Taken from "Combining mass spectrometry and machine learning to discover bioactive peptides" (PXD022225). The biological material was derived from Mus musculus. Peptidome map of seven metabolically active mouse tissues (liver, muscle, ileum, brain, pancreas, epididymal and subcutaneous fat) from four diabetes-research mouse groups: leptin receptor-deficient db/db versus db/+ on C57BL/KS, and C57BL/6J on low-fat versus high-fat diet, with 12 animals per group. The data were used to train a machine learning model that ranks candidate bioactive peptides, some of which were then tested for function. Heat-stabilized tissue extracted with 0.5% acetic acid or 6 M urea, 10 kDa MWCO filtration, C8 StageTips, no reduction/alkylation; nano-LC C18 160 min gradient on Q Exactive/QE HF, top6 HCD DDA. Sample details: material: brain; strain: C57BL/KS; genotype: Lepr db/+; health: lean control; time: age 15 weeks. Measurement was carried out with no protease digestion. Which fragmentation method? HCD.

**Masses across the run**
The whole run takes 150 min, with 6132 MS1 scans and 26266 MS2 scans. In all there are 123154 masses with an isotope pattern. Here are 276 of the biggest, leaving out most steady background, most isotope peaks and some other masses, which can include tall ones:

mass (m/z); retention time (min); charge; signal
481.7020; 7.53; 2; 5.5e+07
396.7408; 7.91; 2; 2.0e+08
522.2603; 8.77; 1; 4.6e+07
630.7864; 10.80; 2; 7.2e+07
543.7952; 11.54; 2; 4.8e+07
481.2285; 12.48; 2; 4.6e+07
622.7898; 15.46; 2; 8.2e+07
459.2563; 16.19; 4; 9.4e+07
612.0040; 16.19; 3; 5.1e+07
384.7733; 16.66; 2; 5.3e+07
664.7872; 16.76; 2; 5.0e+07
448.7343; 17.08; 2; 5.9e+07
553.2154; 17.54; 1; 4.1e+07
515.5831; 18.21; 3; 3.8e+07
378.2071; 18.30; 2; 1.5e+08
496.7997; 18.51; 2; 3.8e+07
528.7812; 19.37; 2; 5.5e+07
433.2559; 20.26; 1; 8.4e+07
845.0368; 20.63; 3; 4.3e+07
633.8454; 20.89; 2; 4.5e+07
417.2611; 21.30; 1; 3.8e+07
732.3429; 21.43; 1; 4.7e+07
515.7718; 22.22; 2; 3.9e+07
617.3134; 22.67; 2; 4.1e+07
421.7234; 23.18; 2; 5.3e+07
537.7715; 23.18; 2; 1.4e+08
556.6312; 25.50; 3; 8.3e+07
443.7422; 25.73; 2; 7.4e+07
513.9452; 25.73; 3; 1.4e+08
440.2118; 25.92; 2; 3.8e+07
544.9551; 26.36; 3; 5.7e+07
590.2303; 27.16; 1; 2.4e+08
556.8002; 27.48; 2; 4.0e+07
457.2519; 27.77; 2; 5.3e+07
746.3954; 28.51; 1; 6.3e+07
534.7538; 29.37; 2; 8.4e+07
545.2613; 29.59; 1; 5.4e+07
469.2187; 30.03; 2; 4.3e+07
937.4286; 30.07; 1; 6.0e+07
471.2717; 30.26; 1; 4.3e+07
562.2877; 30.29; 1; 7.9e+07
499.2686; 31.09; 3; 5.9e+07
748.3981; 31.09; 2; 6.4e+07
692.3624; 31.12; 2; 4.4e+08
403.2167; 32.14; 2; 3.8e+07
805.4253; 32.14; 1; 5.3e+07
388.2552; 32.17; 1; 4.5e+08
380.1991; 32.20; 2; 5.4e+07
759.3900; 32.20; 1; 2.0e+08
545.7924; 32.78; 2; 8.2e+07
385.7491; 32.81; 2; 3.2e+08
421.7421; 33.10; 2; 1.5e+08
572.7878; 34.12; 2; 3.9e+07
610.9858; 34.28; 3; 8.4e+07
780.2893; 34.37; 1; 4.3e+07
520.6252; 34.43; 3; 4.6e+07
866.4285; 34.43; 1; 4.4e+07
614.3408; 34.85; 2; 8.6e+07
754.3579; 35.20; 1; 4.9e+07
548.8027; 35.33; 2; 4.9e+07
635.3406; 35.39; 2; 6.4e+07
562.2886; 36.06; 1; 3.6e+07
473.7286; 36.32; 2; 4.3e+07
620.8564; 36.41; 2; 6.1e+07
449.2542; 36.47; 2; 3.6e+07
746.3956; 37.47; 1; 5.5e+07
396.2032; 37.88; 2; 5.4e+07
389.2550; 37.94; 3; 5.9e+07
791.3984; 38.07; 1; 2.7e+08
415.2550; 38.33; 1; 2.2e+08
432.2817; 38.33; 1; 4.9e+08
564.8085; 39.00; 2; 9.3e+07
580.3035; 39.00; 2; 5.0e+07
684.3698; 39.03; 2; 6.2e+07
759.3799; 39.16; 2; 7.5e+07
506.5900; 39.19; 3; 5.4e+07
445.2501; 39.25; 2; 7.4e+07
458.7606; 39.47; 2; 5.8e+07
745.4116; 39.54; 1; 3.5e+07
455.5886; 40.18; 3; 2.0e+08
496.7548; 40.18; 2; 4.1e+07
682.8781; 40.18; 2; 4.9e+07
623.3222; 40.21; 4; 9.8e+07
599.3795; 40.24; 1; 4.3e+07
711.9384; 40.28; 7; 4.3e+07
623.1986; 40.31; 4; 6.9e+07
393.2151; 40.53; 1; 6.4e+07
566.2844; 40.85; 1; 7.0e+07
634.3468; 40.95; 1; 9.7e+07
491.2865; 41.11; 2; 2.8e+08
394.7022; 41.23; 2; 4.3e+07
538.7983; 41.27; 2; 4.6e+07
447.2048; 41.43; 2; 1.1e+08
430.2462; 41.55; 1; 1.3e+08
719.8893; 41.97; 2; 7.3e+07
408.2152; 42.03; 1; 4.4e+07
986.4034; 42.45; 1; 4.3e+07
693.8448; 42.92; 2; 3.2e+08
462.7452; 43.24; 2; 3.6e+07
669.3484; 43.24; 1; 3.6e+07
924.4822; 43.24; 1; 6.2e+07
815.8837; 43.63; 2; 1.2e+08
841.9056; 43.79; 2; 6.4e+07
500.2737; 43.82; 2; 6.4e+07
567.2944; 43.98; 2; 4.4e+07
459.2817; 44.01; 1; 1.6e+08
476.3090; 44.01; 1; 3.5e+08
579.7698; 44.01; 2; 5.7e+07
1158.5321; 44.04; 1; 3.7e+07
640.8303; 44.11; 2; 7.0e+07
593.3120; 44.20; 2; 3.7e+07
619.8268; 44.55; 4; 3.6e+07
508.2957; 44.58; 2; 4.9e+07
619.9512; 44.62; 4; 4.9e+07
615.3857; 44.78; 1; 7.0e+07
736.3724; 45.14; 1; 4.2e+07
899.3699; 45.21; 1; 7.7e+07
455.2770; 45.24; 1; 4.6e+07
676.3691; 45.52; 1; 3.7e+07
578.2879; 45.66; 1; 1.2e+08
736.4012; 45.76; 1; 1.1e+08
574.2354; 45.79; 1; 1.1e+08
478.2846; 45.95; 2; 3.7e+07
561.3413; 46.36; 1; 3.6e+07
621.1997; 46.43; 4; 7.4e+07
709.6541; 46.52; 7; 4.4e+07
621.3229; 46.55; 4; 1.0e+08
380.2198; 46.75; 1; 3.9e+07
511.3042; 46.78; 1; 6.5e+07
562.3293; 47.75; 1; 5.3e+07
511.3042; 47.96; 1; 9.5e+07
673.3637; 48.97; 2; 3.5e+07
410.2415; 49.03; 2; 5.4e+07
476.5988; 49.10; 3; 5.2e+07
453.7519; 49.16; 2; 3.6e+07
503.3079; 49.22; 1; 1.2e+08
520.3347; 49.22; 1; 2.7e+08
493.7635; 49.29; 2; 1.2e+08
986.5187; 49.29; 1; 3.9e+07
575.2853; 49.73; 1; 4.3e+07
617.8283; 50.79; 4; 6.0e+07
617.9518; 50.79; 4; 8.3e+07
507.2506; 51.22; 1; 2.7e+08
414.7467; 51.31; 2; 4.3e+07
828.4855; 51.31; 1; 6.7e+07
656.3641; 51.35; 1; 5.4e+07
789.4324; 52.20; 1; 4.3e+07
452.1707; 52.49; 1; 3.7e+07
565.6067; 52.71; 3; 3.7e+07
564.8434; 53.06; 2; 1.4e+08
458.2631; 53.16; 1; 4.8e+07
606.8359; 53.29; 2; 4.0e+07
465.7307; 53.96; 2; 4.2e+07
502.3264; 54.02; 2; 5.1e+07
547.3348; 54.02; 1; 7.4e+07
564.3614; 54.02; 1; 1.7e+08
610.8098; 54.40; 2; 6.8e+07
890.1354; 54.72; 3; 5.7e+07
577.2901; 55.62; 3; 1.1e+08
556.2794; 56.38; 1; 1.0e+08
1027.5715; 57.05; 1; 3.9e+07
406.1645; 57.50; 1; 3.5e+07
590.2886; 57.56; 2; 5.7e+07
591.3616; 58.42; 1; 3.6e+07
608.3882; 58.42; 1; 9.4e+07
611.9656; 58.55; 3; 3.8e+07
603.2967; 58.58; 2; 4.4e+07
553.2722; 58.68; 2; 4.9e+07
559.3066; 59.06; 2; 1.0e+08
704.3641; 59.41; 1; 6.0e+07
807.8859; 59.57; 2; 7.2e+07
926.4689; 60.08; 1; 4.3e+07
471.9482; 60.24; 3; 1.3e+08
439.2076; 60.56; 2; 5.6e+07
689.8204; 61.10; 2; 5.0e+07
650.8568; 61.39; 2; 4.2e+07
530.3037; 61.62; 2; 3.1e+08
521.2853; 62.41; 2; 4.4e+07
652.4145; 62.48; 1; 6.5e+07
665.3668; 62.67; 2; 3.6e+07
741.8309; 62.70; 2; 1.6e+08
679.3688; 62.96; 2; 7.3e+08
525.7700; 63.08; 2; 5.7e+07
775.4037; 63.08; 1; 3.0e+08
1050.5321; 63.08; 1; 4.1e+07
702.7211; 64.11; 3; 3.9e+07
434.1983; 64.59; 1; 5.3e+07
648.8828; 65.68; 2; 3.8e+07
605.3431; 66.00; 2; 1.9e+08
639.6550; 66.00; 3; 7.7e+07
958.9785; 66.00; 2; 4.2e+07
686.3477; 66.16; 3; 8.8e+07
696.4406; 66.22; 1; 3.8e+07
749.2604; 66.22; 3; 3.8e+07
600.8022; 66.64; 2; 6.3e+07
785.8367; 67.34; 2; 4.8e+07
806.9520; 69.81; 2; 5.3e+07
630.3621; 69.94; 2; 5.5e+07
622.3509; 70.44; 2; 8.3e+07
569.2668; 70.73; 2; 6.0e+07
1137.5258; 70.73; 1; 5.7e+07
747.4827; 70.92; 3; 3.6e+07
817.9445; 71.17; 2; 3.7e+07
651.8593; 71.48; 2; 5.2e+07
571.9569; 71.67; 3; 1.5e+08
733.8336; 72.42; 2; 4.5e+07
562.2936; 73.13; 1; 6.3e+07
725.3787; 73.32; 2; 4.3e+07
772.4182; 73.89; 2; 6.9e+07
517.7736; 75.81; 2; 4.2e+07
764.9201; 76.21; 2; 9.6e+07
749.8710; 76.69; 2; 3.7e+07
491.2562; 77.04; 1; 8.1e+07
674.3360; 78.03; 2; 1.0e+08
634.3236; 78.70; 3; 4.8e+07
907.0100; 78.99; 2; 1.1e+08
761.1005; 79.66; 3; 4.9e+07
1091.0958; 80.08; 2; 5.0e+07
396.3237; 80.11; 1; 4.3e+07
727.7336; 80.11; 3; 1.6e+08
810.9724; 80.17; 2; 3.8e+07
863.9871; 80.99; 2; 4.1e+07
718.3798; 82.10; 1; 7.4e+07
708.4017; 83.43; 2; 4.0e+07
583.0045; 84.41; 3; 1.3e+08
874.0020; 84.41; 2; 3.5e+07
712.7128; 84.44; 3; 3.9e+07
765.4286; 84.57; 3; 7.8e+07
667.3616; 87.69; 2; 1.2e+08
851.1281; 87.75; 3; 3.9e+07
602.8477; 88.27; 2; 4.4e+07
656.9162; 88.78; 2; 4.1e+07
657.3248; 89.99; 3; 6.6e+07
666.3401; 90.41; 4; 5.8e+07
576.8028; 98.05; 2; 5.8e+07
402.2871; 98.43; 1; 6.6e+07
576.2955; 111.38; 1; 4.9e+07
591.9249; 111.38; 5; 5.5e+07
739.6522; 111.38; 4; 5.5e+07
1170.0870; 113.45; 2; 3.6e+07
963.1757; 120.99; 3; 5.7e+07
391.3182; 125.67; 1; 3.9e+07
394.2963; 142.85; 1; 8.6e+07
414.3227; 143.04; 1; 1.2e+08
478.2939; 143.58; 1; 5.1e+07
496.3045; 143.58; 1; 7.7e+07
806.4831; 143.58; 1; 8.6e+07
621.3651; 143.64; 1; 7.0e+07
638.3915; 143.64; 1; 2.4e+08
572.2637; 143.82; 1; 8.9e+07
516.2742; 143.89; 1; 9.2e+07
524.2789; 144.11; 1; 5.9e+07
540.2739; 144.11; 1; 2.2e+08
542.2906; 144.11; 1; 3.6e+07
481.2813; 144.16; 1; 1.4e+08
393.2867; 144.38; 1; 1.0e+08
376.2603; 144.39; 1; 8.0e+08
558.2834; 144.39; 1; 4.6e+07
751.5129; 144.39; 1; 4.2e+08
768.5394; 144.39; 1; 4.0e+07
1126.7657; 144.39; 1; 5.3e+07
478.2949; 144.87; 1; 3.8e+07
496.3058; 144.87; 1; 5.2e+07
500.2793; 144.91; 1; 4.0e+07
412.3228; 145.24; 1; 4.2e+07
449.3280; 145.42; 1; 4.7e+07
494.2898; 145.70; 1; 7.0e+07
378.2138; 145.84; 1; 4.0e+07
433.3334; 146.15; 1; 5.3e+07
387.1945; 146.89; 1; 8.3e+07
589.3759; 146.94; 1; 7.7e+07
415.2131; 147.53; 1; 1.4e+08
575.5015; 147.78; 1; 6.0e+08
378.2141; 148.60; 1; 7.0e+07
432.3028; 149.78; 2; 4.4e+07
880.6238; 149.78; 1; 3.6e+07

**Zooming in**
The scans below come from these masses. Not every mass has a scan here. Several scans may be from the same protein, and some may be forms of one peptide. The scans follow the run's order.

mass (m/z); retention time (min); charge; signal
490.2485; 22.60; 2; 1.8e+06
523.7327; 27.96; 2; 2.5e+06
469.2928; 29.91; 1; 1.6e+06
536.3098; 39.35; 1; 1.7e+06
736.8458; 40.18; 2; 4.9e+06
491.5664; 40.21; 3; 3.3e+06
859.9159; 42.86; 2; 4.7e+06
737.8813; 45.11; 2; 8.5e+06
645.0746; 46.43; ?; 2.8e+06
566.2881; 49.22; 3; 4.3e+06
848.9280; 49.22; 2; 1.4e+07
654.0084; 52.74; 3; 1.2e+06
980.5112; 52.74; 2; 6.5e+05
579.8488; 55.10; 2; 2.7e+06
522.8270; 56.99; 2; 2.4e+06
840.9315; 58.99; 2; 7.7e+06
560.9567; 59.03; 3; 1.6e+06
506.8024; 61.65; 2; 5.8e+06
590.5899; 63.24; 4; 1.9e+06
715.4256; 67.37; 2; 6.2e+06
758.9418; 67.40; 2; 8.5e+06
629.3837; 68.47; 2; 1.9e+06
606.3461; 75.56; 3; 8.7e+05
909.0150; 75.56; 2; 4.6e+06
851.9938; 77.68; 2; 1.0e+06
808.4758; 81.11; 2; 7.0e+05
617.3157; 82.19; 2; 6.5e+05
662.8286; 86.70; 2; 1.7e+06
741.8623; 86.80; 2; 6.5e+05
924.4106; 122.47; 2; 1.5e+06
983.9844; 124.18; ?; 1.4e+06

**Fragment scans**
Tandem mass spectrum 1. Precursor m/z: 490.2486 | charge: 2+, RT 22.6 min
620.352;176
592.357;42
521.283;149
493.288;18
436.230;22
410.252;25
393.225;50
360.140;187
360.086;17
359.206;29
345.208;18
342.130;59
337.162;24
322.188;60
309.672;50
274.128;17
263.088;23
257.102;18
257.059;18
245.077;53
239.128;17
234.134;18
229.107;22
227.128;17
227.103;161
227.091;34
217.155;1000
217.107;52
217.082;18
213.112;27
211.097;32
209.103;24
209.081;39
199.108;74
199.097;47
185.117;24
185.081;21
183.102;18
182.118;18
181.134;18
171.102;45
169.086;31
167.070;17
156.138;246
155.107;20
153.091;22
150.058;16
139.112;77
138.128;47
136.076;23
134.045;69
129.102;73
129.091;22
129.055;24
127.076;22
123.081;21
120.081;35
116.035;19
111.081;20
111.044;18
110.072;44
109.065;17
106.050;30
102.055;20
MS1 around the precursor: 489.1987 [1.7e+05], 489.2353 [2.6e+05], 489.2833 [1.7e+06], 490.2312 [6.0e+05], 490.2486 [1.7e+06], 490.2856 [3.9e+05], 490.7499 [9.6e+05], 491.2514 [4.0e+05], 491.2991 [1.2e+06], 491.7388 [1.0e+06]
What each peak is: 360.140 (y3), 620.352 (b6), 521.283 (b5), 134.045 (y1), 322.188 (b3), 342.130 (y3-H2O), 245.077 (y2-H2O), 393.225 (b4), 110.072 (imm(H)), 592.357 (a6), 359.206 (b7²⁺), 337.162 (internal-HAQ), 263.088 (y2), 436.230 (internal-HAQV), 102.055 (imm(E)), 116.035 (y1-H2O), 493.288 (a5)
Possible peptides: {"AIHAQVPED": 0.99}

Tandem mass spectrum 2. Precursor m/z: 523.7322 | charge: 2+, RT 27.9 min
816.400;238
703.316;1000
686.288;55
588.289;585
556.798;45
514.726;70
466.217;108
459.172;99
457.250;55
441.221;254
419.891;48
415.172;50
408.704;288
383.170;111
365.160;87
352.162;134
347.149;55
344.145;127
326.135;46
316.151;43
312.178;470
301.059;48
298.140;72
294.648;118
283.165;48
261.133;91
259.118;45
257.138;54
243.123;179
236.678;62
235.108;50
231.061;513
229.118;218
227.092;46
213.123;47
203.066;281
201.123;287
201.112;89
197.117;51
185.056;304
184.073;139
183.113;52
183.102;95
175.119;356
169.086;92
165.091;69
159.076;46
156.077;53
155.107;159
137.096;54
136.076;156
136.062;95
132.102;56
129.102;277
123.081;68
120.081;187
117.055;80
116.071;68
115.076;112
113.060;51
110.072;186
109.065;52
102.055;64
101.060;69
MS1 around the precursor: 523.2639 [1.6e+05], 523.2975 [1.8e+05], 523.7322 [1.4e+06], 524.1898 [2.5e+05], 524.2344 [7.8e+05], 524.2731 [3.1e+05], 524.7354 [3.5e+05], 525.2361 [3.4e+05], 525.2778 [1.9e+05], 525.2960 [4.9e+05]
What each peak is: 703.316 (y5), 588.289 (y4), 231.061 (b2), 312.178 (y2), 175.119 (y1), 408.704 (y6²⁺), 201.123 (internal-DL-CO), 203.066 (a2), 441.221 (y3), 816.400 (y6), 229.118 (internal-DL), 120.081 (imm(F)), 110.072 (imm(H)), 352.162 (y5²⁺), 344.145 (b3), 294.648 (y4²⁺), 466.217 (y7²⁺), 459.172 (b4), 514.726 (precursor-H2O²⁺), 102.055 (imm(E)), 686.288 (y5-NH3), 326.135 (b3-H2O), 316.151 (a3)
Possible peptides: {"DDLDFEHR": 0.99}

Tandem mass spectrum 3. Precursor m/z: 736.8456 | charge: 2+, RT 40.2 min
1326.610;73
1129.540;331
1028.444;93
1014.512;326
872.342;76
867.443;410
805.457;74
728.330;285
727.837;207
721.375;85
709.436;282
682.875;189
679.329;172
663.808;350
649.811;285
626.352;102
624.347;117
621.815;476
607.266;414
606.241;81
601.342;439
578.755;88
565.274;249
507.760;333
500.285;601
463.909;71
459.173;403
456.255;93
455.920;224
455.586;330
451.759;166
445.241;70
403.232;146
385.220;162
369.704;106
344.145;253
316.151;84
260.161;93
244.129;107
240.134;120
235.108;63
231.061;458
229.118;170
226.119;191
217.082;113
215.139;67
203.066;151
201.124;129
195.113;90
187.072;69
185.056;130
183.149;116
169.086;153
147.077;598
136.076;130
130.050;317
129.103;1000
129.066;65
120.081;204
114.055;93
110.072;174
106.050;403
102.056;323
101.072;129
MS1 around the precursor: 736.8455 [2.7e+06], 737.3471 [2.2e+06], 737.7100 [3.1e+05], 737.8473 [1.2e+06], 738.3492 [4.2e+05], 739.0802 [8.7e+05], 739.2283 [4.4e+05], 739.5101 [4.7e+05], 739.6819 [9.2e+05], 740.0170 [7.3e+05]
Compared with scan 2, the neutral mass is about 426.23 Da heavier. Shared peaks include scan 2's b2, b3 and b4. Shifted by that mass, divided by the ion's charge: scan 2's y1 to 601.342 (y5 here), y3 to 867.443 (y7 here), y4 to 1014.512 (y8 here), y4²⁺ to 507.760 (y8²⁺ here), y5 to 1129.540 (y9 here).
What each peak is: 147.077 (y1), 621.815 (y10²⁺), 231.061 (b2), 601.342 (y5), 607.266 (b10²⁺), 867.443 (y7), 459.173 (b4), 663.808 (b11²⁺), 507.760 (y8²⁺), 1129.540 (y9), 1014.512 (y8), 102.056 (imm(E)), 130.050 (y1-NH3), 728.330 (precursor-NH3²⁺), 344.145 (b3), 565.274 (y9²⁺), 727.837 (precursor-H2O²⁺), 120.081 (imm(F)), 110.072 (imm(H)), 679.329 (y11²⁺), 229.118 (internal-DL), 203.066 (a2), 101.072 (imm(Q)), 201.124 (internal-DL-CO), 369.704 (y6²⁺), 260.161 (y2), 1028.444 (b8), 578.755 (b9²⁺), 721.375 (y6-NH3), 316.151 (a3), 606.241 (b5), 872.342 (b7), 1326.610 (b11), 445.241 (y4), 129.066 (y1-H2O)
Possible peptides: {"DDLDFEHRQGLQ": 0.99}

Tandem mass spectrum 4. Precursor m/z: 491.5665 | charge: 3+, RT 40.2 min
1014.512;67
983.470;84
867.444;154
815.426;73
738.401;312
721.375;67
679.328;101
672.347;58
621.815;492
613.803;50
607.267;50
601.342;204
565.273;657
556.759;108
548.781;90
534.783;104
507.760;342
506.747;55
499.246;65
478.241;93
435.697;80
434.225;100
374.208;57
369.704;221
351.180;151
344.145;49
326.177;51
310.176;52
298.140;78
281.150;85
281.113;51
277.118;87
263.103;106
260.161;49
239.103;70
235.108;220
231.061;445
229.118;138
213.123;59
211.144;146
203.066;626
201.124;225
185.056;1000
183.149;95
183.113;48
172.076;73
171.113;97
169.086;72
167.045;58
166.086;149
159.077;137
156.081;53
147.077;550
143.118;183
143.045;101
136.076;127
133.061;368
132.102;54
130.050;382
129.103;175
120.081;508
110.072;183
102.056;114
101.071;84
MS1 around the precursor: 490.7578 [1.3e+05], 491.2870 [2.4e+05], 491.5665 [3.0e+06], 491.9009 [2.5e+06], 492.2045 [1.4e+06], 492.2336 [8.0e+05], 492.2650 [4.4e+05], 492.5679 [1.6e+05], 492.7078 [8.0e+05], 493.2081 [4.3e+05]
The same neutral mass as scan 3, in a different charge state and at about the same time. Recurring here: scan 3's y5, y6²⁺, y7, y8, y8²⁺, y9²⁺, y10²⁺ and y11²⁺.
What each peak is: 565.273 (y9²⁺), 203.066 (a2), 147.077 (y1), 120.081 (imm(F)), 621.815 (y10²⁺), 231.061 (b2), 130.050 (y1-NH3), 507.760 (y8²⁺), 738.401 (y6), 201.124 (internal-DL-CO), 369.704 (y6²⁺), 235.108 (internal-DF-CO), 601.342 (y5), 143.118 (internal-GL-CO), 110.072 (imm(H)), 867.444 (y7), 229.118 (internal-DL), 102.056 (imm(E)), 556.759 (y9-NH3²⁺), 263.103 (internal-DF), 679.328 (y11²⁺), 434.225 (y7²⁺), 171.113 (internal-GL), 277.118 (internal-FE), 101.071 (imm(Q)), 1014.512 (y8), 721.375 (y6-NH3), 499.246 (y8-NH3²⁺), 607.267 (b10²⁺), 344.145 (b3), 260.161 (y2)
Possible peptides: {"DDLDFEHRQGLQ": 0.99}

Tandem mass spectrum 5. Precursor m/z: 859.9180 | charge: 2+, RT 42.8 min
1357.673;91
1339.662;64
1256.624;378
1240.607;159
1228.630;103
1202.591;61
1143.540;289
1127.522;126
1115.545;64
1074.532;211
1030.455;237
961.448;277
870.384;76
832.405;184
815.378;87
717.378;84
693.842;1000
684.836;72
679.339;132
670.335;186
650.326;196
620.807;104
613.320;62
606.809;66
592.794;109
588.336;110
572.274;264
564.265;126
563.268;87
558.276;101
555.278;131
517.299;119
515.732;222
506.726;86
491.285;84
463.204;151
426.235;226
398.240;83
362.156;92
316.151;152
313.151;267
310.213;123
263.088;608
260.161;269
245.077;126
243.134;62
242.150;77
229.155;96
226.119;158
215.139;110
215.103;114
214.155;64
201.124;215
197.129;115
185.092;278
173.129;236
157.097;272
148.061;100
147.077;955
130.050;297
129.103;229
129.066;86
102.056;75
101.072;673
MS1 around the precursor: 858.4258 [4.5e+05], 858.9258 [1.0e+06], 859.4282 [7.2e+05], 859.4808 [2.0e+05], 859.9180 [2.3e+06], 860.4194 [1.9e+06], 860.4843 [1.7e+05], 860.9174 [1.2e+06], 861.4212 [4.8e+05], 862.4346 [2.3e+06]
What each peak is: 101.072 (imm(Q)), 263.088 (y2), 1256.624 (b11), 130.050 (y1-H2O), 1143.540 (b10), 572.274 (b10²⁺), 1030.455 (b9), 515.732 (b9²⁺), 670.335 (b12-H2O²⁺), 316.151 (internal-TVD), 463.204 (y4), 679.339 (b12²⁺), 245.077 (y2-H2O), 1228.630 (a11), 558.276 (y5-H2O), 148.061 (y1), 362.156 (y3), 1357.673 (b12), 563.268 (b10-H2O²⁺), 506.726 (b9-H2O²⁺), 102.056 (imm(E)), 1115.545 (a10), 1339.662 (b12-H2O)
Possible peptides: {"ADNQTRDTQLITVDE": 0.90}

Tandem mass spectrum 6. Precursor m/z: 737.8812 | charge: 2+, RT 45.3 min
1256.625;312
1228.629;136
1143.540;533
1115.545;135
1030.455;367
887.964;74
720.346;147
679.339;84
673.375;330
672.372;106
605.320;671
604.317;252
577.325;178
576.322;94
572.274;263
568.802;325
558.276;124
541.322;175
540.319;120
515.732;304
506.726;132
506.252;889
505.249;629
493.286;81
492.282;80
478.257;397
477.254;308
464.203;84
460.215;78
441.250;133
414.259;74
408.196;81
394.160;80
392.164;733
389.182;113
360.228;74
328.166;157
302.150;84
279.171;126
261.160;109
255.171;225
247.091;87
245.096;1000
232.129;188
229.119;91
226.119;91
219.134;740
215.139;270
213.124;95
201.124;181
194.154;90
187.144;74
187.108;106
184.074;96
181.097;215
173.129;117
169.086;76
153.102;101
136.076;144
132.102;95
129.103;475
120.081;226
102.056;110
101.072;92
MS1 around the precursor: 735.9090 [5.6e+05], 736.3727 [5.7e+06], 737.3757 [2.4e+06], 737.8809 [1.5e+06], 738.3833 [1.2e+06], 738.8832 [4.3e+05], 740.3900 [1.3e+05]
Relative to scan 5, this peptide measures about 244.07 Da lighter. Shared peaks include scan 5's b9, b9²⁺, b10, b10²⁺, b11 and b12²⁺. Shifted by that mass: that scan's y4 to 219.134 (y2 here).
What each peak is: 219.134 (y2), 1143.540 (b10), 1030.455 (b9), 1256.625 (b11), 515.732 (b9²⁺), 572.274 (b10²⁺), 201.124 (y2-H2O), 1228.629 (a11), 1115.545 (a10), 506.726 (b9-H2O²⁺), 101.072 (imm(Q)), 679.339 (b12²⁺)
Possible peptides: {"ADNQTRDTQLITV": 0.90}

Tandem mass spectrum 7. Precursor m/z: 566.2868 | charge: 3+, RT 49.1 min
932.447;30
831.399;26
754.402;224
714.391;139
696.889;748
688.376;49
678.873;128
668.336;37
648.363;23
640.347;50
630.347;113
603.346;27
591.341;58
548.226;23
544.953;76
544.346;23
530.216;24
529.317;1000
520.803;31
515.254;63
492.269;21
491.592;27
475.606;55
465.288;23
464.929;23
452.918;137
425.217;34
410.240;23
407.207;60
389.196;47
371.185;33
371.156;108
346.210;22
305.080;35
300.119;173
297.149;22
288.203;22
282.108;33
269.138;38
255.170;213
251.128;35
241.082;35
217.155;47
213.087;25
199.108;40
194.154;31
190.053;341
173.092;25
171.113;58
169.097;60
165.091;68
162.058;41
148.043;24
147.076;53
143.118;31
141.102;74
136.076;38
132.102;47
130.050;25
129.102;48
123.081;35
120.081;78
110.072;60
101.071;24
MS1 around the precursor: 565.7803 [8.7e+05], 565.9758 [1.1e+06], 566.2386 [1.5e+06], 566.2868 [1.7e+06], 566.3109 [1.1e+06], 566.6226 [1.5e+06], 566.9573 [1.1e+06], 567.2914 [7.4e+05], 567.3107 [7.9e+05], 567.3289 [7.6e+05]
What each peak is: 696.889 (y12²⁺), 190.053 (b1), 754.402 (y13²⁺), 544.953 (precursor-CH4SO³⁺), 591.341 (y10²⁺), 688.376 (y12-NH3²⁺), 132.102 (y1), 162.058 (a1), 241.082 (b2-CH4SO), 305.080 (b2), 101.071 (imm(Q)), 464.929 (y12³⁺), 648.363 (y11²⁺)
Possible peptides: {"(ac)-M(ox)DPNPRAALERQQL": 0.90}

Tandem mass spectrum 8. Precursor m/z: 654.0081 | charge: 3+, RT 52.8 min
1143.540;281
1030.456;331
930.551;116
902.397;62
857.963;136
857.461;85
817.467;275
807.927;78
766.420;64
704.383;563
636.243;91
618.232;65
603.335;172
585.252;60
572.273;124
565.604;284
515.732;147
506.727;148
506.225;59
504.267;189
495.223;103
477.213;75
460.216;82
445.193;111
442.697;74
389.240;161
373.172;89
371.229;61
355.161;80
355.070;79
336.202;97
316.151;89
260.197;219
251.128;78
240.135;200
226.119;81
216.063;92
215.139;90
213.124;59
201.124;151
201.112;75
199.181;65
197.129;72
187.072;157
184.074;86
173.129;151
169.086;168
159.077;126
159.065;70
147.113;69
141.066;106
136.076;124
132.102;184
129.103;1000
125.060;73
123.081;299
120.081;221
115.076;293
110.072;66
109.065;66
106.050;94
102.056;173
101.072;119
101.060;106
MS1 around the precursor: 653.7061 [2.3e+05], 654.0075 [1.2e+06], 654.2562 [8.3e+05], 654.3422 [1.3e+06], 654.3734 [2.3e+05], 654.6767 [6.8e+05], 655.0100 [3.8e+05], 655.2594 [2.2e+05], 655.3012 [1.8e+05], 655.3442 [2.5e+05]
Against scan 5, this peptide measures about 241.18 Da heavier. Recurring here: that scan's b9, b9²⁺, b10 and b10²⁺. Shifted by that mass: that scan's y1 to 389.240 (y3 here), y2 to 504.267 (y4 here), y3 to 603.335 (y5 here), y4 to 704.383 (y6 here).
What each peak is: 704.383 (y6), 1030.456 (b9), 1143.540 (b10), 817.467 (y7), 260.197 (y2), 504.267 (y4), 132.102 (y1), 102.056 (imm(E)), 603.335 (y5), 389.240 (y3), 187.072 (b2), 506.727 (b9-H2O²⁺), 515.732 (b9²⁺), 159.077 (a2), 572.273 (b10²⁺), 101.072 (imm(Q)), 930.551 (y8), 445.193 (internal-TVDE), 373.172 (internal-DEK), 316.151 (internal-TVD), 355.161 (internal-DEK-H2O), 442.697 (b8-H2O²⁺), 766.420 (y13²⁺), 902.397 (b8), 371.229 (y3-H2O)
Possible peptides: {"ADNQTRDTQLITVDEKL": 0.99}

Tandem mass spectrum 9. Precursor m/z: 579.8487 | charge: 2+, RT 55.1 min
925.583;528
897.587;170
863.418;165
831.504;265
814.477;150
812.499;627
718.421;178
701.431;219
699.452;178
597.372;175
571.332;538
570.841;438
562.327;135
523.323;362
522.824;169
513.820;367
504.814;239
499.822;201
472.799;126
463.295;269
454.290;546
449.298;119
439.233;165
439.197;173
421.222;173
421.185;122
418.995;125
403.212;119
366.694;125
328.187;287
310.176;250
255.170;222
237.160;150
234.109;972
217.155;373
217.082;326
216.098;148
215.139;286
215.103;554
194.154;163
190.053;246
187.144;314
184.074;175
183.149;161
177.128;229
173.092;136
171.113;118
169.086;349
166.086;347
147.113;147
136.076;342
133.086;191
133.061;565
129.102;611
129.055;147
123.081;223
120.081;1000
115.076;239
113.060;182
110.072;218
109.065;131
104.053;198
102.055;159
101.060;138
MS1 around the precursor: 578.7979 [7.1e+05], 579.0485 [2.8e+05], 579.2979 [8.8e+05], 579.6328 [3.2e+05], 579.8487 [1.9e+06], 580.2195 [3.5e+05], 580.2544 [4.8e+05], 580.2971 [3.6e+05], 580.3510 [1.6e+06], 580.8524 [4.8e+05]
What each peak is: 234.109 (y2), 812.499 (b7), 133.061 (y1), 215.103 (b2), 454.290 (b8-H2O²⁺), 571.332 (precursor-NH3²⁺), 925.583 (b8), 570.841 (precursor-H2O²⁺), 513.820 (b9²⁺), 523.323 (y9²⁺), 217.082 (y2-NH3), 187.144 (internal-TL-CO), 328.187 (b3), 215.139 (internal-TL), 463.295 (b8²⁺), 831.504 (y7), 310.176 (b3-H2O), 504.814 (b9-H2O²⁺), 718.421 (y6), 597.372 (b5), 897.587 (a8), 814.477 (y7-NH3), 216.098 (y2-H2O), 472.799 (y8²⁺)
Possible peptides: {"(ac)-ATLLRSKLTN": 0.99}

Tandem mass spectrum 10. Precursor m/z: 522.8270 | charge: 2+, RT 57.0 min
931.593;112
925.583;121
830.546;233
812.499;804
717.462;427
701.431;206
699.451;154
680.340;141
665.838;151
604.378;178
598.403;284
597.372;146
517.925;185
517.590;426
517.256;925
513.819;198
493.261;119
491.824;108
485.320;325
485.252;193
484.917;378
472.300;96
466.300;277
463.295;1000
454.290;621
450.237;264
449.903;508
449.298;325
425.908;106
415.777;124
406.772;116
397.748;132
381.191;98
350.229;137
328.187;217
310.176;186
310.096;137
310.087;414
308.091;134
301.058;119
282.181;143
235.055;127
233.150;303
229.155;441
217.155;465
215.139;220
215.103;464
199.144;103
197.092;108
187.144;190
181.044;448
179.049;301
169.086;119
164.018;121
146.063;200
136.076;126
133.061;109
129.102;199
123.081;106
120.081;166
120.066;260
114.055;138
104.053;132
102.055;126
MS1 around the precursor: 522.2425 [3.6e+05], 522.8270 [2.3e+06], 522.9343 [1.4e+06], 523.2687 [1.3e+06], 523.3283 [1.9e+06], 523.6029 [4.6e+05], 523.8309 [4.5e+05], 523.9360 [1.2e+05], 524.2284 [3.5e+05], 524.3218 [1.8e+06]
Compared with scan 9, this peptide measures about 114.04 Da lighter. Shared peaks include that scan's b2, b3, b5, b7, b8 and b8²⁺. Moved by the same mass, divided by the ion's charge: that scan's y2 to 120.066 (y1 here), y6 to 604.378 (y5 here), y7 to 717.462 (y6 here), y8²⁺ to 415.777 (y7²⁺ here), y9²⁺ to 466.300 (y8²⁺ here).
What each peak is: 463.295 (b8²⁺), 812.499 (b7), 454.290 (b8-H2O²⁺), 215.103 (b2), 717.462 (y6), 485.320 (internal-LRSK), 233.150 (y2), 466.300 (y8²⁺), 120.066 (y1), 830.546 (y7), 215.139 (y2-H2O), 328.187 (b3), 513.819 (precursor-H2O²⁺), 310.176 (b3-H2O), 604.378 (y5), 699.451 (y6-H2O), 597.372 (b5), 114.055 (b1), 350.229 (y6-H2O²⁺), 397.748 (b7-H2O²⁺), 102.055 (y1-H2O), 415.777 (y7²⁺), 925.583 (b8), 406.772 (y7-H2O²⁺), 931.593 (y8), 197.092 (b2-H2O)
Possible peptides: {"(ac)-ATLLRSKLT": 0.99}

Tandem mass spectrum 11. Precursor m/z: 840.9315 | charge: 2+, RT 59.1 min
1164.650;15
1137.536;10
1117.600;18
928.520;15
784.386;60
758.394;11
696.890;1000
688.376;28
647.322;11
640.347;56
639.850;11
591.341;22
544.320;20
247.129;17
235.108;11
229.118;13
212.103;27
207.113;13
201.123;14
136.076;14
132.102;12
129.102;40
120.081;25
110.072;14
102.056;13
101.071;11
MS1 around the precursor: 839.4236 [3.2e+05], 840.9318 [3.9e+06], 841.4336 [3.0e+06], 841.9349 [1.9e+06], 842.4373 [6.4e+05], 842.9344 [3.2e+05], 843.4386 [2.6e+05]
Relative to scan 7, the neutral mass is about 15.99 Da lighter. Recurring here: scan 7's y1, y10²⁺ and y12²⁺.
What each peak is: 696.890 (y12²⁺), 688.376 (y12-NH3²⁺), 212.103 (internal-PN), 591.341 (y10²⁺), 544.320 (y4), 928.520 (y8), 1164.650 (y10-NH3), 102.056 (imm(E)), 132.102 (y1), 647.322 (b11²⁺), 101.071 (imm(Q)), 639.850 (y11-NH3²⁺), 1137.536 (b10)
Possible peptides: {"(ac)-MDPNPRAALERQQL": 0.90}

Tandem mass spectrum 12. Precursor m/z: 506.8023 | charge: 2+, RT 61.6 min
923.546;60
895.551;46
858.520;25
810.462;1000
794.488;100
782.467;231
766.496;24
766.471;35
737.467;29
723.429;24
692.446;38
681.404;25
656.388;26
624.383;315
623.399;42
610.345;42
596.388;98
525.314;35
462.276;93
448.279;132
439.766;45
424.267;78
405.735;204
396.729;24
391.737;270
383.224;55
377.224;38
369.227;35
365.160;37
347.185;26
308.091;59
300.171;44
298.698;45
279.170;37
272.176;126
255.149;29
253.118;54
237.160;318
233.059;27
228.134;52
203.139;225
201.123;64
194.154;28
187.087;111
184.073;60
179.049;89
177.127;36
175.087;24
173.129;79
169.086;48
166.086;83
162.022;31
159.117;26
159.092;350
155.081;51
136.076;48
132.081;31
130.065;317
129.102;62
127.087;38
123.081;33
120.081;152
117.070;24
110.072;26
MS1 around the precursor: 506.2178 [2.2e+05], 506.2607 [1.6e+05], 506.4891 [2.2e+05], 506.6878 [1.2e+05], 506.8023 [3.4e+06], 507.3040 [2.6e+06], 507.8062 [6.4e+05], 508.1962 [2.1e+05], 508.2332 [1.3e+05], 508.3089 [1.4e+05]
What each peak is: 810.462 (b7), 159.092 (imm(W)), 624.383 (b6), 782.467 (a7), 203.139 (y2), 405.735 (b7²⁺), 272.176 (internal-WI-CO), 596.388 (a6), 462.276 (b8²⁺), 173.129 (internal-TV-CO), 424.267 (b4), 201.123 (internal-TV), 923.546 (b8), 155.081 (b2), 895.551 (a8), 300.171 (internal-WI), 127.087 (a2), 525.314 (b5), 858.520 (y7), 396.729 (b7-H2O²⁺)
Possible peptides: {"GPLRTVWIA": 0.99}

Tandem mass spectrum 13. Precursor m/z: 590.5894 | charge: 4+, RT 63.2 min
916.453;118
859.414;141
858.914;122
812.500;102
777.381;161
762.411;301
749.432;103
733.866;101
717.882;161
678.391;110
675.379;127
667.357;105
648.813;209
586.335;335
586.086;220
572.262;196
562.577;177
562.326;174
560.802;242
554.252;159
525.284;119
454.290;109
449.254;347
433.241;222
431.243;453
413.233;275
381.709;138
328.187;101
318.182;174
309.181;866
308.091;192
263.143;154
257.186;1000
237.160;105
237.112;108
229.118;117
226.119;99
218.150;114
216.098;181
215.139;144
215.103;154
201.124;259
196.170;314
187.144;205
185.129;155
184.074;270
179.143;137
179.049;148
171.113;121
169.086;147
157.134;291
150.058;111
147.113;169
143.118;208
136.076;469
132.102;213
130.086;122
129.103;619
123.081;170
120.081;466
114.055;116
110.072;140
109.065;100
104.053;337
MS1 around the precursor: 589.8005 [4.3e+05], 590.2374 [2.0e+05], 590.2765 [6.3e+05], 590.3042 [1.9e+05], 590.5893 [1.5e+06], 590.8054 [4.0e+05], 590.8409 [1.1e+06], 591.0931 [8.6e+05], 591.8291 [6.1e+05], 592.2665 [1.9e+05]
Relative to scan 9, the neutral mass is about 1200.65 Da heavier. The peaks in common include scan 9's b2, b3 and b7.
What each peak is: 129.103 (y1-H2O), 431.243 (y8²⁺), 586.335 (precursor-NH3⁴⁺), 762.411 (y7), 201.124 (y2-NH3), 560.802 (y11²⁺), 433.241 (y4), 586.086 (precursor-H2O⁴⁺), 562.326 (b16³⁺), 147.113 (y1), 717.882 (y14²⁺), 215.103 (b2), 381.709 (y7²⁺), 675.379 (y6), 130.086 (y1-NH3), 525.284 (y10²⁺), 114.055 (b1), 218.150 (y2), 454.290 (b8-H2O²⁺), 667.357 (y13²⁺), 749.432 (y21³⁺), 812.500 (b7), 328.187 (b3)
Possible peptides: {"(ac)-ATLLRSKLTNVATSVSNKSQAK": 0.99}

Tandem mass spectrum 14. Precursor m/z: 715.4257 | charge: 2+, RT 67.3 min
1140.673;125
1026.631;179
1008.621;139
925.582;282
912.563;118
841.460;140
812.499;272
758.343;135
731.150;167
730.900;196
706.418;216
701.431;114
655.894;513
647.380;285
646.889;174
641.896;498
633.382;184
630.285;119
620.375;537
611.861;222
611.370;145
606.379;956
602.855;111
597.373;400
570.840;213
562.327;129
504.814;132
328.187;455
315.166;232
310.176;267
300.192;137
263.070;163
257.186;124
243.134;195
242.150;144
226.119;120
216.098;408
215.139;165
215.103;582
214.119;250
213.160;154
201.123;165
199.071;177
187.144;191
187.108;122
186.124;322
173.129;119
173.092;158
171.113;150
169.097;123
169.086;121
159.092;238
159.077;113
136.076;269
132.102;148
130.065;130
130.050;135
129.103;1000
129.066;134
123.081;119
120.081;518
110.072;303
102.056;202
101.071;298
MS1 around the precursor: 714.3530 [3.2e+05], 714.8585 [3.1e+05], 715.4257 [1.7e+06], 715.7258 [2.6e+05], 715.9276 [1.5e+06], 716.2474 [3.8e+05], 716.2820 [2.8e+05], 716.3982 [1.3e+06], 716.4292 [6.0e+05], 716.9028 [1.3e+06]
Relative to scan 9, this peptide measures about 271.15 Da heavier. Recurring here: scan 9's b2, b3, b5, b7 and b8.
What each peak is: 215.103 (b2), 620.375 (b11²⁺), 655.894 (b12²⁺), 328.187 (b3), 597.373 (b5), 647.380 (b12-NH3²⁺), 925.582 (b8), 812.499 (b7), 310.176 (b3-H2O), 315.166 (internal-TNV), 611.861 (b11-NH3²⁺), 706.418 (precursor-H2O²⁺), 570.840 (b10²⁺), 102.056 (y1-H2O), 1026.631 (b9), 646.889 (b12-H2O²⁺), 173.092 (y2-H2O), 611.370 (b11-H2O²⁺), 1008.621 (b9-H2O), 300.192 (a3), 504.814 (b9-H2O²⁺), 562.327 (b10-NH3²⁺), 1140.673 (b10), 187.108 (a2)
Possible peptides: {"(ac)-ATLLRSKLTNVAT": 0.99}

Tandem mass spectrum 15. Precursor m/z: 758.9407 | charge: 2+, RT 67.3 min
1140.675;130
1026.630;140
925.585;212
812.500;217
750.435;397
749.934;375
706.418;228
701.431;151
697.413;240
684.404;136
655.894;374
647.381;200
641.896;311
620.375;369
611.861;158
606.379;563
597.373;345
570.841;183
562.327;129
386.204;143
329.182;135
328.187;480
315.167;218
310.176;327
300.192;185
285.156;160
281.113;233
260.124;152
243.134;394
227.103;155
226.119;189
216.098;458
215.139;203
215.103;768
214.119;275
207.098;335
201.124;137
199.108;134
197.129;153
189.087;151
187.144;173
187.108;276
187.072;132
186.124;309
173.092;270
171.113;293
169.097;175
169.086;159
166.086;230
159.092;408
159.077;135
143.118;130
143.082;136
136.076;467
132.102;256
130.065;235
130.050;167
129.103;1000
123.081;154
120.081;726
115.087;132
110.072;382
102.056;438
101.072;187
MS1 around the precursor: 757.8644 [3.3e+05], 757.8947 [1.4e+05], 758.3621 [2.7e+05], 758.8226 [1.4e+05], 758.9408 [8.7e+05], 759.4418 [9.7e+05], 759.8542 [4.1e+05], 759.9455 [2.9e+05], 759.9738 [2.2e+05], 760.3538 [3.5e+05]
Compared with scan 14, the neutral mass is about 87.03 Da heavier. Shared peaks include that scan's b5, b7, b8, b9, b10, b10²⁺, b11²⁺ and b12²⁺.
What each peak is: 215.103 (b2), 328.187 (b3), 750.435 (precursor-H2O²⁺+i), 749.934 (precursor-H2O²⁺), 655.894 (b12²⁺), 620.375 (b11²⁺), 597.373 (b5), 207.098 (y2), 310.176 (b3-H2O), 187.108 (a2), 697.413 (b13-H2O²⁺), 706.418 (b13²⁺), 315.167 (internal-TNV), 812.500 (b7), 925.585 (b8), 647.381 (b12-NH3²⁺), 300.192 (a3), 570.841 (b10²⁺), 285.156 (internal-NVA), 611.861 (b11-NH3²⁺), 260.124 (y3-H2O), 189.087 (y2-H2O), 386.204 (internal-TNVA), 1026.630 (b9), 684.404 (b6), 329.182 (internal-LTN), 1140.675 (b10), 562.327 (b10-NH3²⁺)
Possible peptides: {"(ac)-ATLLRSKLTNVATS": 0.99}

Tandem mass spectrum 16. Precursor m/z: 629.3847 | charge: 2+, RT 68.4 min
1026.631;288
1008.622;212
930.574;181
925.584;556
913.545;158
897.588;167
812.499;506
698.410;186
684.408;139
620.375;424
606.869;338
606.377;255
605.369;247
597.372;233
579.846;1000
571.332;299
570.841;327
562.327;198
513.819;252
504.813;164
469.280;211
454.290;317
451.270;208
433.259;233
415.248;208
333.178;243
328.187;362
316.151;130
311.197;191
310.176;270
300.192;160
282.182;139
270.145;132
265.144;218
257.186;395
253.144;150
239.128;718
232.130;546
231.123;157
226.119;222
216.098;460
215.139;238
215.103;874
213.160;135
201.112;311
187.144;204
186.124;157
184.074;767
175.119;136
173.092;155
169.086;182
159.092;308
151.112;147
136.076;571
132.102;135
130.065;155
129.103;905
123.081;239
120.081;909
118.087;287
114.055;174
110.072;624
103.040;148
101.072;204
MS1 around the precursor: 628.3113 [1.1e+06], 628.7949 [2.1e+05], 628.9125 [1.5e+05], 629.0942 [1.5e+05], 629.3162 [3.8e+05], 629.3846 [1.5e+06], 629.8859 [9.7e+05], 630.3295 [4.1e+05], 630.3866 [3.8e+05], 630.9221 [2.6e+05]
Against scan 9, this peptide measures about 99.07 Da heavier. Recurring here: that scan's b2, b3, b5, b7, b8 and b9²⁺. Moved by the same mass: scan 9's y1 to 232.130 (y2 here), y2 to 333.178 (y3 here), y7 to 930.574 (y8 here).
What each peak is: 215.103 (b2), 925.584 (b8), 232.130 (y2), 812.499 (b7), 620.375 (precursor-H2O²⁺), 328.187 (b3), 570.841 (b10²⁺), 454.290 (b8-H2O²⁺), 1026.631 (b9), 118.087 (y1), 310.176 (b3-H2O), 513.819 (b9²⁺), 333.178 (y3), 597.372 (b5), 1008.622 (b9-H2O), 562.327 (b10-NH3²⁺), 930.574 (y8), 114.055 (b1), 897.588 (a8), 504.813 (b9-H2O²⁺), 300.192 (a3), 913.545 (y8-NH3), 684.408 (b6), 316.151 (y3-NH3)
Possible peptides: {"(ac)-ATLLRSKLTNV": 0.99}

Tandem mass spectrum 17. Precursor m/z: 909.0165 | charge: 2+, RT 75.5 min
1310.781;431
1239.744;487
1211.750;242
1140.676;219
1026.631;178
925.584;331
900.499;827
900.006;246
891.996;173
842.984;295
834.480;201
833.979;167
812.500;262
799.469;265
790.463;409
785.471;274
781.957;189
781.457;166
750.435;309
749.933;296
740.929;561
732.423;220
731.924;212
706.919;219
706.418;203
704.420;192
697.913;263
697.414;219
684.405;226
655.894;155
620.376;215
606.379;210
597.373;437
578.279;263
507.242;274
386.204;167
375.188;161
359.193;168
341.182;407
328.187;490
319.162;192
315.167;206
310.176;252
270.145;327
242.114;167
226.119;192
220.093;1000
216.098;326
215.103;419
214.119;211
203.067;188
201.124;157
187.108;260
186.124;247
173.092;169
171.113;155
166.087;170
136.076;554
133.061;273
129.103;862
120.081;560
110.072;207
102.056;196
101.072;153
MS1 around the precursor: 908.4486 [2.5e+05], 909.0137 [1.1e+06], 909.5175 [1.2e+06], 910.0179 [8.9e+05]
Relative to scan 15, the neutral mass is about 300.15 Da heavier. The peaks in common include scan 15's b6, b7, b8, b9, b10, b11²⁺, b12²⁺ and b13²⁺. Shifted by that mass: that scan's y2 to 507.242 (y5 here).
What each peak is: 220.093 (y2), 900.499 (precursor-NH3²⁺), 740.929 (b14-H2O²⁺), 328.187 (b3), 1239.744 (b11), 597.373 (b5), 1310.781 (b12), 215.103 (b2), 790.463 (b15-H2O²⁺), 925.584 (b8), 216.098 (internal-TN), 750.435 (b14²⁺+i), 749.933 (b14²⁺), 842.984 (b16²⁺), 507.242 (y5), 133.061 (y1), 799.469 (b15²⁺), 578.279 (y6), 697.913 (b13-H2O²⁺+i), 812.500 (b7), 187.108 (a2), 310.176 (b3-H2O), 186.124 (internal-NV-CO), 900.006 (precursor-H2O²⁺), 1211.750 (a11), 684.405 (b6), 697.414 (b13-H2O²⁺), 1140.676 (b10), 706.919 (b13²⁺+i), 620.376 (b11²⁺), 214.119 (internal-NV), 315.167 (internal-TNV), 706.418 (b13²⁺), 834.480 (b16-H2O²⁺+i), 319.162 (y3), 203.067 (y2-NH3), 1026.631 (b9), 173.092 (internal-AT), 359.193 (internal-VATS), 386.204 (internal-TNVA), 833.979 (b16-H2O²⁺), 375.188 (internal-TSVS), 655.894 (b12²⁺), 171.113 (internal-VA)
Possible peptides: {"(ac)-ATLLRSKLTNVATSVSN": 0.99}

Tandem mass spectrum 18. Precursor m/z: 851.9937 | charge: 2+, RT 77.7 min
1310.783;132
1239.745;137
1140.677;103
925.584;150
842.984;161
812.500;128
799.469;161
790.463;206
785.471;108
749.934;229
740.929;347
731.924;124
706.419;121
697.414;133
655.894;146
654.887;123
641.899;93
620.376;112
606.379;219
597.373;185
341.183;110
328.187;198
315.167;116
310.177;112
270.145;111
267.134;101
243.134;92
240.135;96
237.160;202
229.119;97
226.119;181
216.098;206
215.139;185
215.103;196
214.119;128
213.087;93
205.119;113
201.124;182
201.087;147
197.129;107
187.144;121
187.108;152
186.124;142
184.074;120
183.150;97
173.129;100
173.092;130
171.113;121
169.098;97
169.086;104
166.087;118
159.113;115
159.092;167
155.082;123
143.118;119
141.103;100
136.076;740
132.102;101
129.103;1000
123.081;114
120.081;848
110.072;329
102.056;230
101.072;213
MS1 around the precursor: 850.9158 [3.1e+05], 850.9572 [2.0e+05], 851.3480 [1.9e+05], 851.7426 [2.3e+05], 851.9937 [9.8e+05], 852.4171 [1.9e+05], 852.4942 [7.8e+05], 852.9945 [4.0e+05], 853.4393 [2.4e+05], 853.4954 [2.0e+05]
Against scan 17, this peptide measures about 114.05 Da lighter. Shared peaks include that scan's b10, b11, b11²⁺, b12, b12²⁺, b13²⁺, b14²⁺ and b15²⁺. Shifted by that mass: scan 17's y3 to 205.119 (y2 here).
What each peak is: 740.929 (b14-H2O²⁺), 749.934 (b14²⁺), 790.463 (b15-H2O²⁺), 328.187 (b3), 215.103 (b2), 597.373 (b5), 799.469 (b15²⁺), 842.984 (precursor-H2O²⁺), 187.108 (a2), 925.584 (b8), 655.894 (b12²⁺), 1239.745 (b11), 697.414 (b13-H2O²⁺), 1310.783 (b12), 812.500 (b7), 706.419 (b13²⁺), 315.167 (internal-TNV), 205.119 (y2), 620.376 (b11²⁺), 310.177 (b3-H2O), 1140.677 (b10)
Possible peptides: {"(ac)-ATLLRSKLTNVATSVS": 0.99}

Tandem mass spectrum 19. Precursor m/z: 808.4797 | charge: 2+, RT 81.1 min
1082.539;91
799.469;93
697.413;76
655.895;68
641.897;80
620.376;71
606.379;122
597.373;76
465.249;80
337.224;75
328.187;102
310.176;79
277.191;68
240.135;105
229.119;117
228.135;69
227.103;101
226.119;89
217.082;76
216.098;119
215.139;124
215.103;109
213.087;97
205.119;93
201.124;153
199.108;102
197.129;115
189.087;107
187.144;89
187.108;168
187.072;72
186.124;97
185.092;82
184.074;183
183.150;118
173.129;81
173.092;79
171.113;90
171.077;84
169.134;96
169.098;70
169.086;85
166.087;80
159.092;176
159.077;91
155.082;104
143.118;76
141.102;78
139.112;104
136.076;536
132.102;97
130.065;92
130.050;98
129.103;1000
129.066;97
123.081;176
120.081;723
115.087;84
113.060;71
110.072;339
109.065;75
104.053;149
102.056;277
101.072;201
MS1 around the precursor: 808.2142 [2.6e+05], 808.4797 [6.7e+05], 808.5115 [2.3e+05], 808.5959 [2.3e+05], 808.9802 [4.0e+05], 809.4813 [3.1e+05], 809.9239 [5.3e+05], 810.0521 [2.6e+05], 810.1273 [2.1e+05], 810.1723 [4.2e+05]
Against scan 18, the neutral mass is about 87.03 Da lighter. Shared peaks include scan 18's b2, b3, b5, b11²⁺ and b12²⁺.
What each peak is: 187.108 (a2), 215.103 (b2), 328.187 (b3), 205.119 (y2), 799.469 (precursor-H2O²⁺), 310.176 (b3-H2O), 697.413 (b13-H2O²⁺), 597.373 (b5), 620.376 (b11²⁺), 655.895 (b12²⁺)
Possible peptides: {"(ac)-ATLLRSKLTNVATSV": 0.90}

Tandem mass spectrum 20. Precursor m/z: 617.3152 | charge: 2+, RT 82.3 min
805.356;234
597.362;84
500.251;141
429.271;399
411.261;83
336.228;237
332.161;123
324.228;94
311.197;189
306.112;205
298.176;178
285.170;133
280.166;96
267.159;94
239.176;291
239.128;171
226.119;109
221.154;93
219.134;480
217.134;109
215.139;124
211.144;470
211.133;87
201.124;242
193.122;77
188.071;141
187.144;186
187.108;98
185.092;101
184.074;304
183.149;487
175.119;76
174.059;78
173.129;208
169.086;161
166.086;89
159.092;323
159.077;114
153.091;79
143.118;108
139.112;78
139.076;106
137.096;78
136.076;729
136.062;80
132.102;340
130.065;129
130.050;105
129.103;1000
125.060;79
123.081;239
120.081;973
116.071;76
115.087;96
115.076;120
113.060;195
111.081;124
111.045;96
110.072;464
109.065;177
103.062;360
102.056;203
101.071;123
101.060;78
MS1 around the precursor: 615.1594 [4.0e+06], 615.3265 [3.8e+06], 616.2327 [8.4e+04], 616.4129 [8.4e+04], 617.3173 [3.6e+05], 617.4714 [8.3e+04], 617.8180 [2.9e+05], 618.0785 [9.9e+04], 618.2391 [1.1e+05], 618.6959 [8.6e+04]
What each peak is: 120.081 (imm(F)), 219.134 (y2), 429.271 (y4), 132.102 (y1), 201.124 (y2-H2O), 805.356 (b8), 306.112 (b3), 298.176 (internal-PLS), 500.251 (internal-PFSPA), 332.161 (internal-PFS), 159.077 (b2), 280.166 (internal-PLS-H2O), 597.362 (y6), 411.261 (y4-H2O)
Possible peptides: {"SAM(ox)PFSPAPLSL": 0.99}

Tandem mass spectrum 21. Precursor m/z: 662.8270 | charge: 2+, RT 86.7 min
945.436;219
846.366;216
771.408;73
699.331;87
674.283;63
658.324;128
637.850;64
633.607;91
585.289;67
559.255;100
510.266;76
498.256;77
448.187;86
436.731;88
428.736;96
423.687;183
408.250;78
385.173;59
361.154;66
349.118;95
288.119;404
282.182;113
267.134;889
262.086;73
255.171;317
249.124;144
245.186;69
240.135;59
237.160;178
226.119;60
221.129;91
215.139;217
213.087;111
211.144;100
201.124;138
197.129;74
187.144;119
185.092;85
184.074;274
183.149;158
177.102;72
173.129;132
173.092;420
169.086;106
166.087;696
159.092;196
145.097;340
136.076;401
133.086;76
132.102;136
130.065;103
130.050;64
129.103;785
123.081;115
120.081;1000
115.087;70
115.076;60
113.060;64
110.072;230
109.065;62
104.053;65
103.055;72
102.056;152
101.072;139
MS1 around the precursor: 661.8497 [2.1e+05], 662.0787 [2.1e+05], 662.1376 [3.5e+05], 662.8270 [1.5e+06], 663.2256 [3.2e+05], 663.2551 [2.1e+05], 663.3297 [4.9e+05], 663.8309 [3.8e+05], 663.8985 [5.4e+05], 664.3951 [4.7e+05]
What each peak is: 120.081 (imm(F)), 267.134 (y2), 166.087 (y1), 173.092 (b2), 288.119 (b3), 145.097 (a2), 945.436 (b9), 215.139 (internal-LT), 846.366 (b8), 183.149 (internal-PL-CO), 249.124 (y2-H2O), 201.124 (internal-LS), 173.129 (internal-LS-CO), 658.324 (internal-PLSNM(ox)V), 187.144 (internal-LT-CO), 213.087 (internal-DP), 211.144 (internal-PL), 559.255 (internal-PLSNM(ox)), 349.118 (internal-SNM(ox)), 699.331 (b7), 448.187 (internal-SNM(ox)V), 185.092 (internal-DP-CO), 498.256 (b5), 197.129 (internal-LT-H2O), 262.086 (internal-NM(ox)), 585.289 (b6), 361.154 (internal-NM(ox)V), 104.053 (imm(M)), 385.173 (b4)
Possible peptides: {"TADPLSNM(ox)VLTF": 0.99}

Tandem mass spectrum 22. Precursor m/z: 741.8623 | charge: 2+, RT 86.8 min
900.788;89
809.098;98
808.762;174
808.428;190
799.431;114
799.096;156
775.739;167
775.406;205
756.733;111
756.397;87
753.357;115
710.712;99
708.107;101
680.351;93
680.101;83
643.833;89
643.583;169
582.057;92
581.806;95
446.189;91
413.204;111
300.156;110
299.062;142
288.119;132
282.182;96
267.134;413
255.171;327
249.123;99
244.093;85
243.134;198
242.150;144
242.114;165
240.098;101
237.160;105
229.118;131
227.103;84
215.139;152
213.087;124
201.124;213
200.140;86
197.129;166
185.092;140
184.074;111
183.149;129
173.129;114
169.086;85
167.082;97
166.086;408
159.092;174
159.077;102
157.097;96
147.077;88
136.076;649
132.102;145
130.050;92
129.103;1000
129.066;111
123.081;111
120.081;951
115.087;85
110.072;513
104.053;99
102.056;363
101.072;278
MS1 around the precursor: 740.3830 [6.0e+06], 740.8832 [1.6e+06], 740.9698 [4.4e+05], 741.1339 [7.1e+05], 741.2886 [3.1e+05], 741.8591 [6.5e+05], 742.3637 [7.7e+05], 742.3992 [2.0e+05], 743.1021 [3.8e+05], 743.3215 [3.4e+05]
Compared with scan 21, this peptide measures about 158.07 Da heavier. Recurring here: that scan's y1 and y2. Moved by the same mass: that scan's b3 to 446.189 (b5 here).
What each peak is: 120.081 (imm(F)), 267.134 (y2), 166.086 (y1), 242.114 (b3-H2O), 288.119 (internal-TAD), 413.204 (internal-DPLS), 159.077 (b2), 104.053 (imm(M)), 249.123 (y2-H2O), 446.189 (b5)
Possible peptides: {"ASTADPLSNM(ox)VLTF": 0.90}

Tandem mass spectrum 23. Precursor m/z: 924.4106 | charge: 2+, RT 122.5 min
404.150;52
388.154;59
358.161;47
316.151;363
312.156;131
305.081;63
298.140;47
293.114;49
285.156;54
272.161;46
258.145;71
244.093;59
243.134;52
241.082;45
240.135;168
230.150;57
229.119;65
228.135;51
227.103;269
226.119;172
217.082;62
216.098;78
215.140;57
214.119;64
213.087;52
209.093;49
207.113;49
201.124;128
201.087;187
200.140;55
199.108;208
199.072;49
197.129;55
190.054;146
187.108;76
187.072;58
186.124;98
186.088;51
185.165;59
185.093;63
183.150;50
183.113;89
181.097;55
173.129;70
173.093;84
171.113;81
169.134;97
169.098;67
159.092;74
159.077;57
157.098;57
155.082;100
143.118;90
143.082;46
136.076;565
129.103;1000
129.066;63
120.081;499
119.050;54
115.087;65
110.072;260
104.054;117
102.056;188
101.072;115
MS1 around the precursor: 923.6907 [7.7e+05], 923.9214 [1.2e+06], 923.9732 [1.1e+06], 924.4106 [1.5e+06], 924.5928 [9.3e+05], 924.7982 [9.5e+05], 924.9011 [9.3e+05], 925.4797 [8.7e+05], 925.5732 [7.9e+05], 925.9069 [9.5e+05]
What each peak is: none made
Possible peptides: none found

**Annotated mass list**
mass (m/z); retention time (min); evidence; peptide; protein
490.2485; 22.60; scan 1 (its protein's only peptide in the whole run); AIHAQVPED; Rnaseh2c (rests on one peptide)
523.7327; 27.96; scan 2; DDLDFEHR; Slc32a1
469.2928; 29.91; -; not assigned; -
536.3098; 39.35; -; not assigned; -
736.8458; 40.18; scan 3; DDLDFEHRQGLQ; Slc32a1
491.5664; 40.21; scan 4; DDLDFEHRQGLQ; Slc32a1
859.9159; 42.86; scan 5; ADNQTRDTQLITVDE; Ndufs4
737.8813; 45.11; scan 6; ADNQTRDTQLITV; Ndufs4
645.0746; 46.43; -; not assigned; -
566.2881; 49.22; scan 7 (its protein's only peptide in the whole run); (ac)-M(ox)DPNPRAALERQQL; Dbndd2 (rests on one peptide)
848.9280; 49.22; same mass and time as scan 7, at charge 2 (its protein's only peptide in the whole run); (ac)-M(ox)DPNPRAALERQQL; Dbndd2 (rests on one peptide)
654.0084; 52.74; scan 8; ADNQTRDTQLITVDEKL; Ndufs4
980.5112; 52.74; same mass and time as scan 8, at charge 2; ADNQTRDTQLITVDEKL; Ndufs4
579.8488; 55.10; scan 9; (ac)-ATLLRSKLTN; Slc32a1
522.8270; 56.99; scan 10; (ac)-ATLLRSKLT; Slc32a1
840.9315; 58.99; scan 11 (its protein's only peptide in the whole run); (ac)-MDPNPRAALERQQL; Dbndd2 (rests on one peptide)
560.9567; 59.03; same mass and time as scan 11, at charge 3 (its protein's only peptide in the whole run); (ac)-MDPNPRAALERQQL; Dbndd2 (rests on one peptide)
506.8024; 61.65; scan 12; GPLRTVWIA; Srsf7
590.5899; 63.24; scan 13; (ac)-ATLLRSKLTNVATSVSNKSQAK; Slc32a1
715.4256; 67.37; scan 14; (ac)-ATLLRSKLTNVAT; Slc32a1
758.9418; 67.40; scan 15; (ac)-ATLLRSKLTNVATS; Slc32a1
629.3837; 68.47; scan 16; (ac)-ATLLRSKLTNV; Slc32a1
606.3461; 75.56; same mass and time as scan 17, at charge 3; (ac)-ATLLRSKLTNVATSVSN; Slc32a1
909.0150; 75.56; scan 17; (ac)-ATLLRSKLTNVATSVSN; Slc32a1
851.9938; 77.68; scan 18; (ac)-ATLLRSKLTNVATSVS; Slc32a1
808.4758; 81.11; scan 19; (ac)-ATLLRSKLTNVATSV; Slc32a1
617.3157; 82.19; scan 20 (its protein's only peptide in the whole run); SAM(ox)PFSPAPLSL; Prr36 (rests on one peptide)
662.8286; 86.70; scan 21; TADPLSNM(ox)VLTF; Ndufs4
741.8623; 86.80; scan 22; ASTADPLSNM(ox)VLTF; Ndufs4
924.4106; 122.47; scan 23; not assigned; -
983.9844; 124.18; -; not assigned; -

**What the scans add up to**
- Scans 2, 3, 4, 9, 10, 13, 14, 15, 16, 17, 18 and 19: 11 peptides of Vesicular inhibitory amino acid transporter (Slc32a1, O35633). These scans cover residues 2-23 and 48-59 of its 525 residues.
- Scans 5, 6, 8, 21 and 22: 5 peptides of NADH dehydrogenase [ubiquinone] iron-sulfur protein 4, mitochondrial (Ndufs4, Q9CXZ1). These scans cover residues 43-59 and 115-128 of its 175 residues.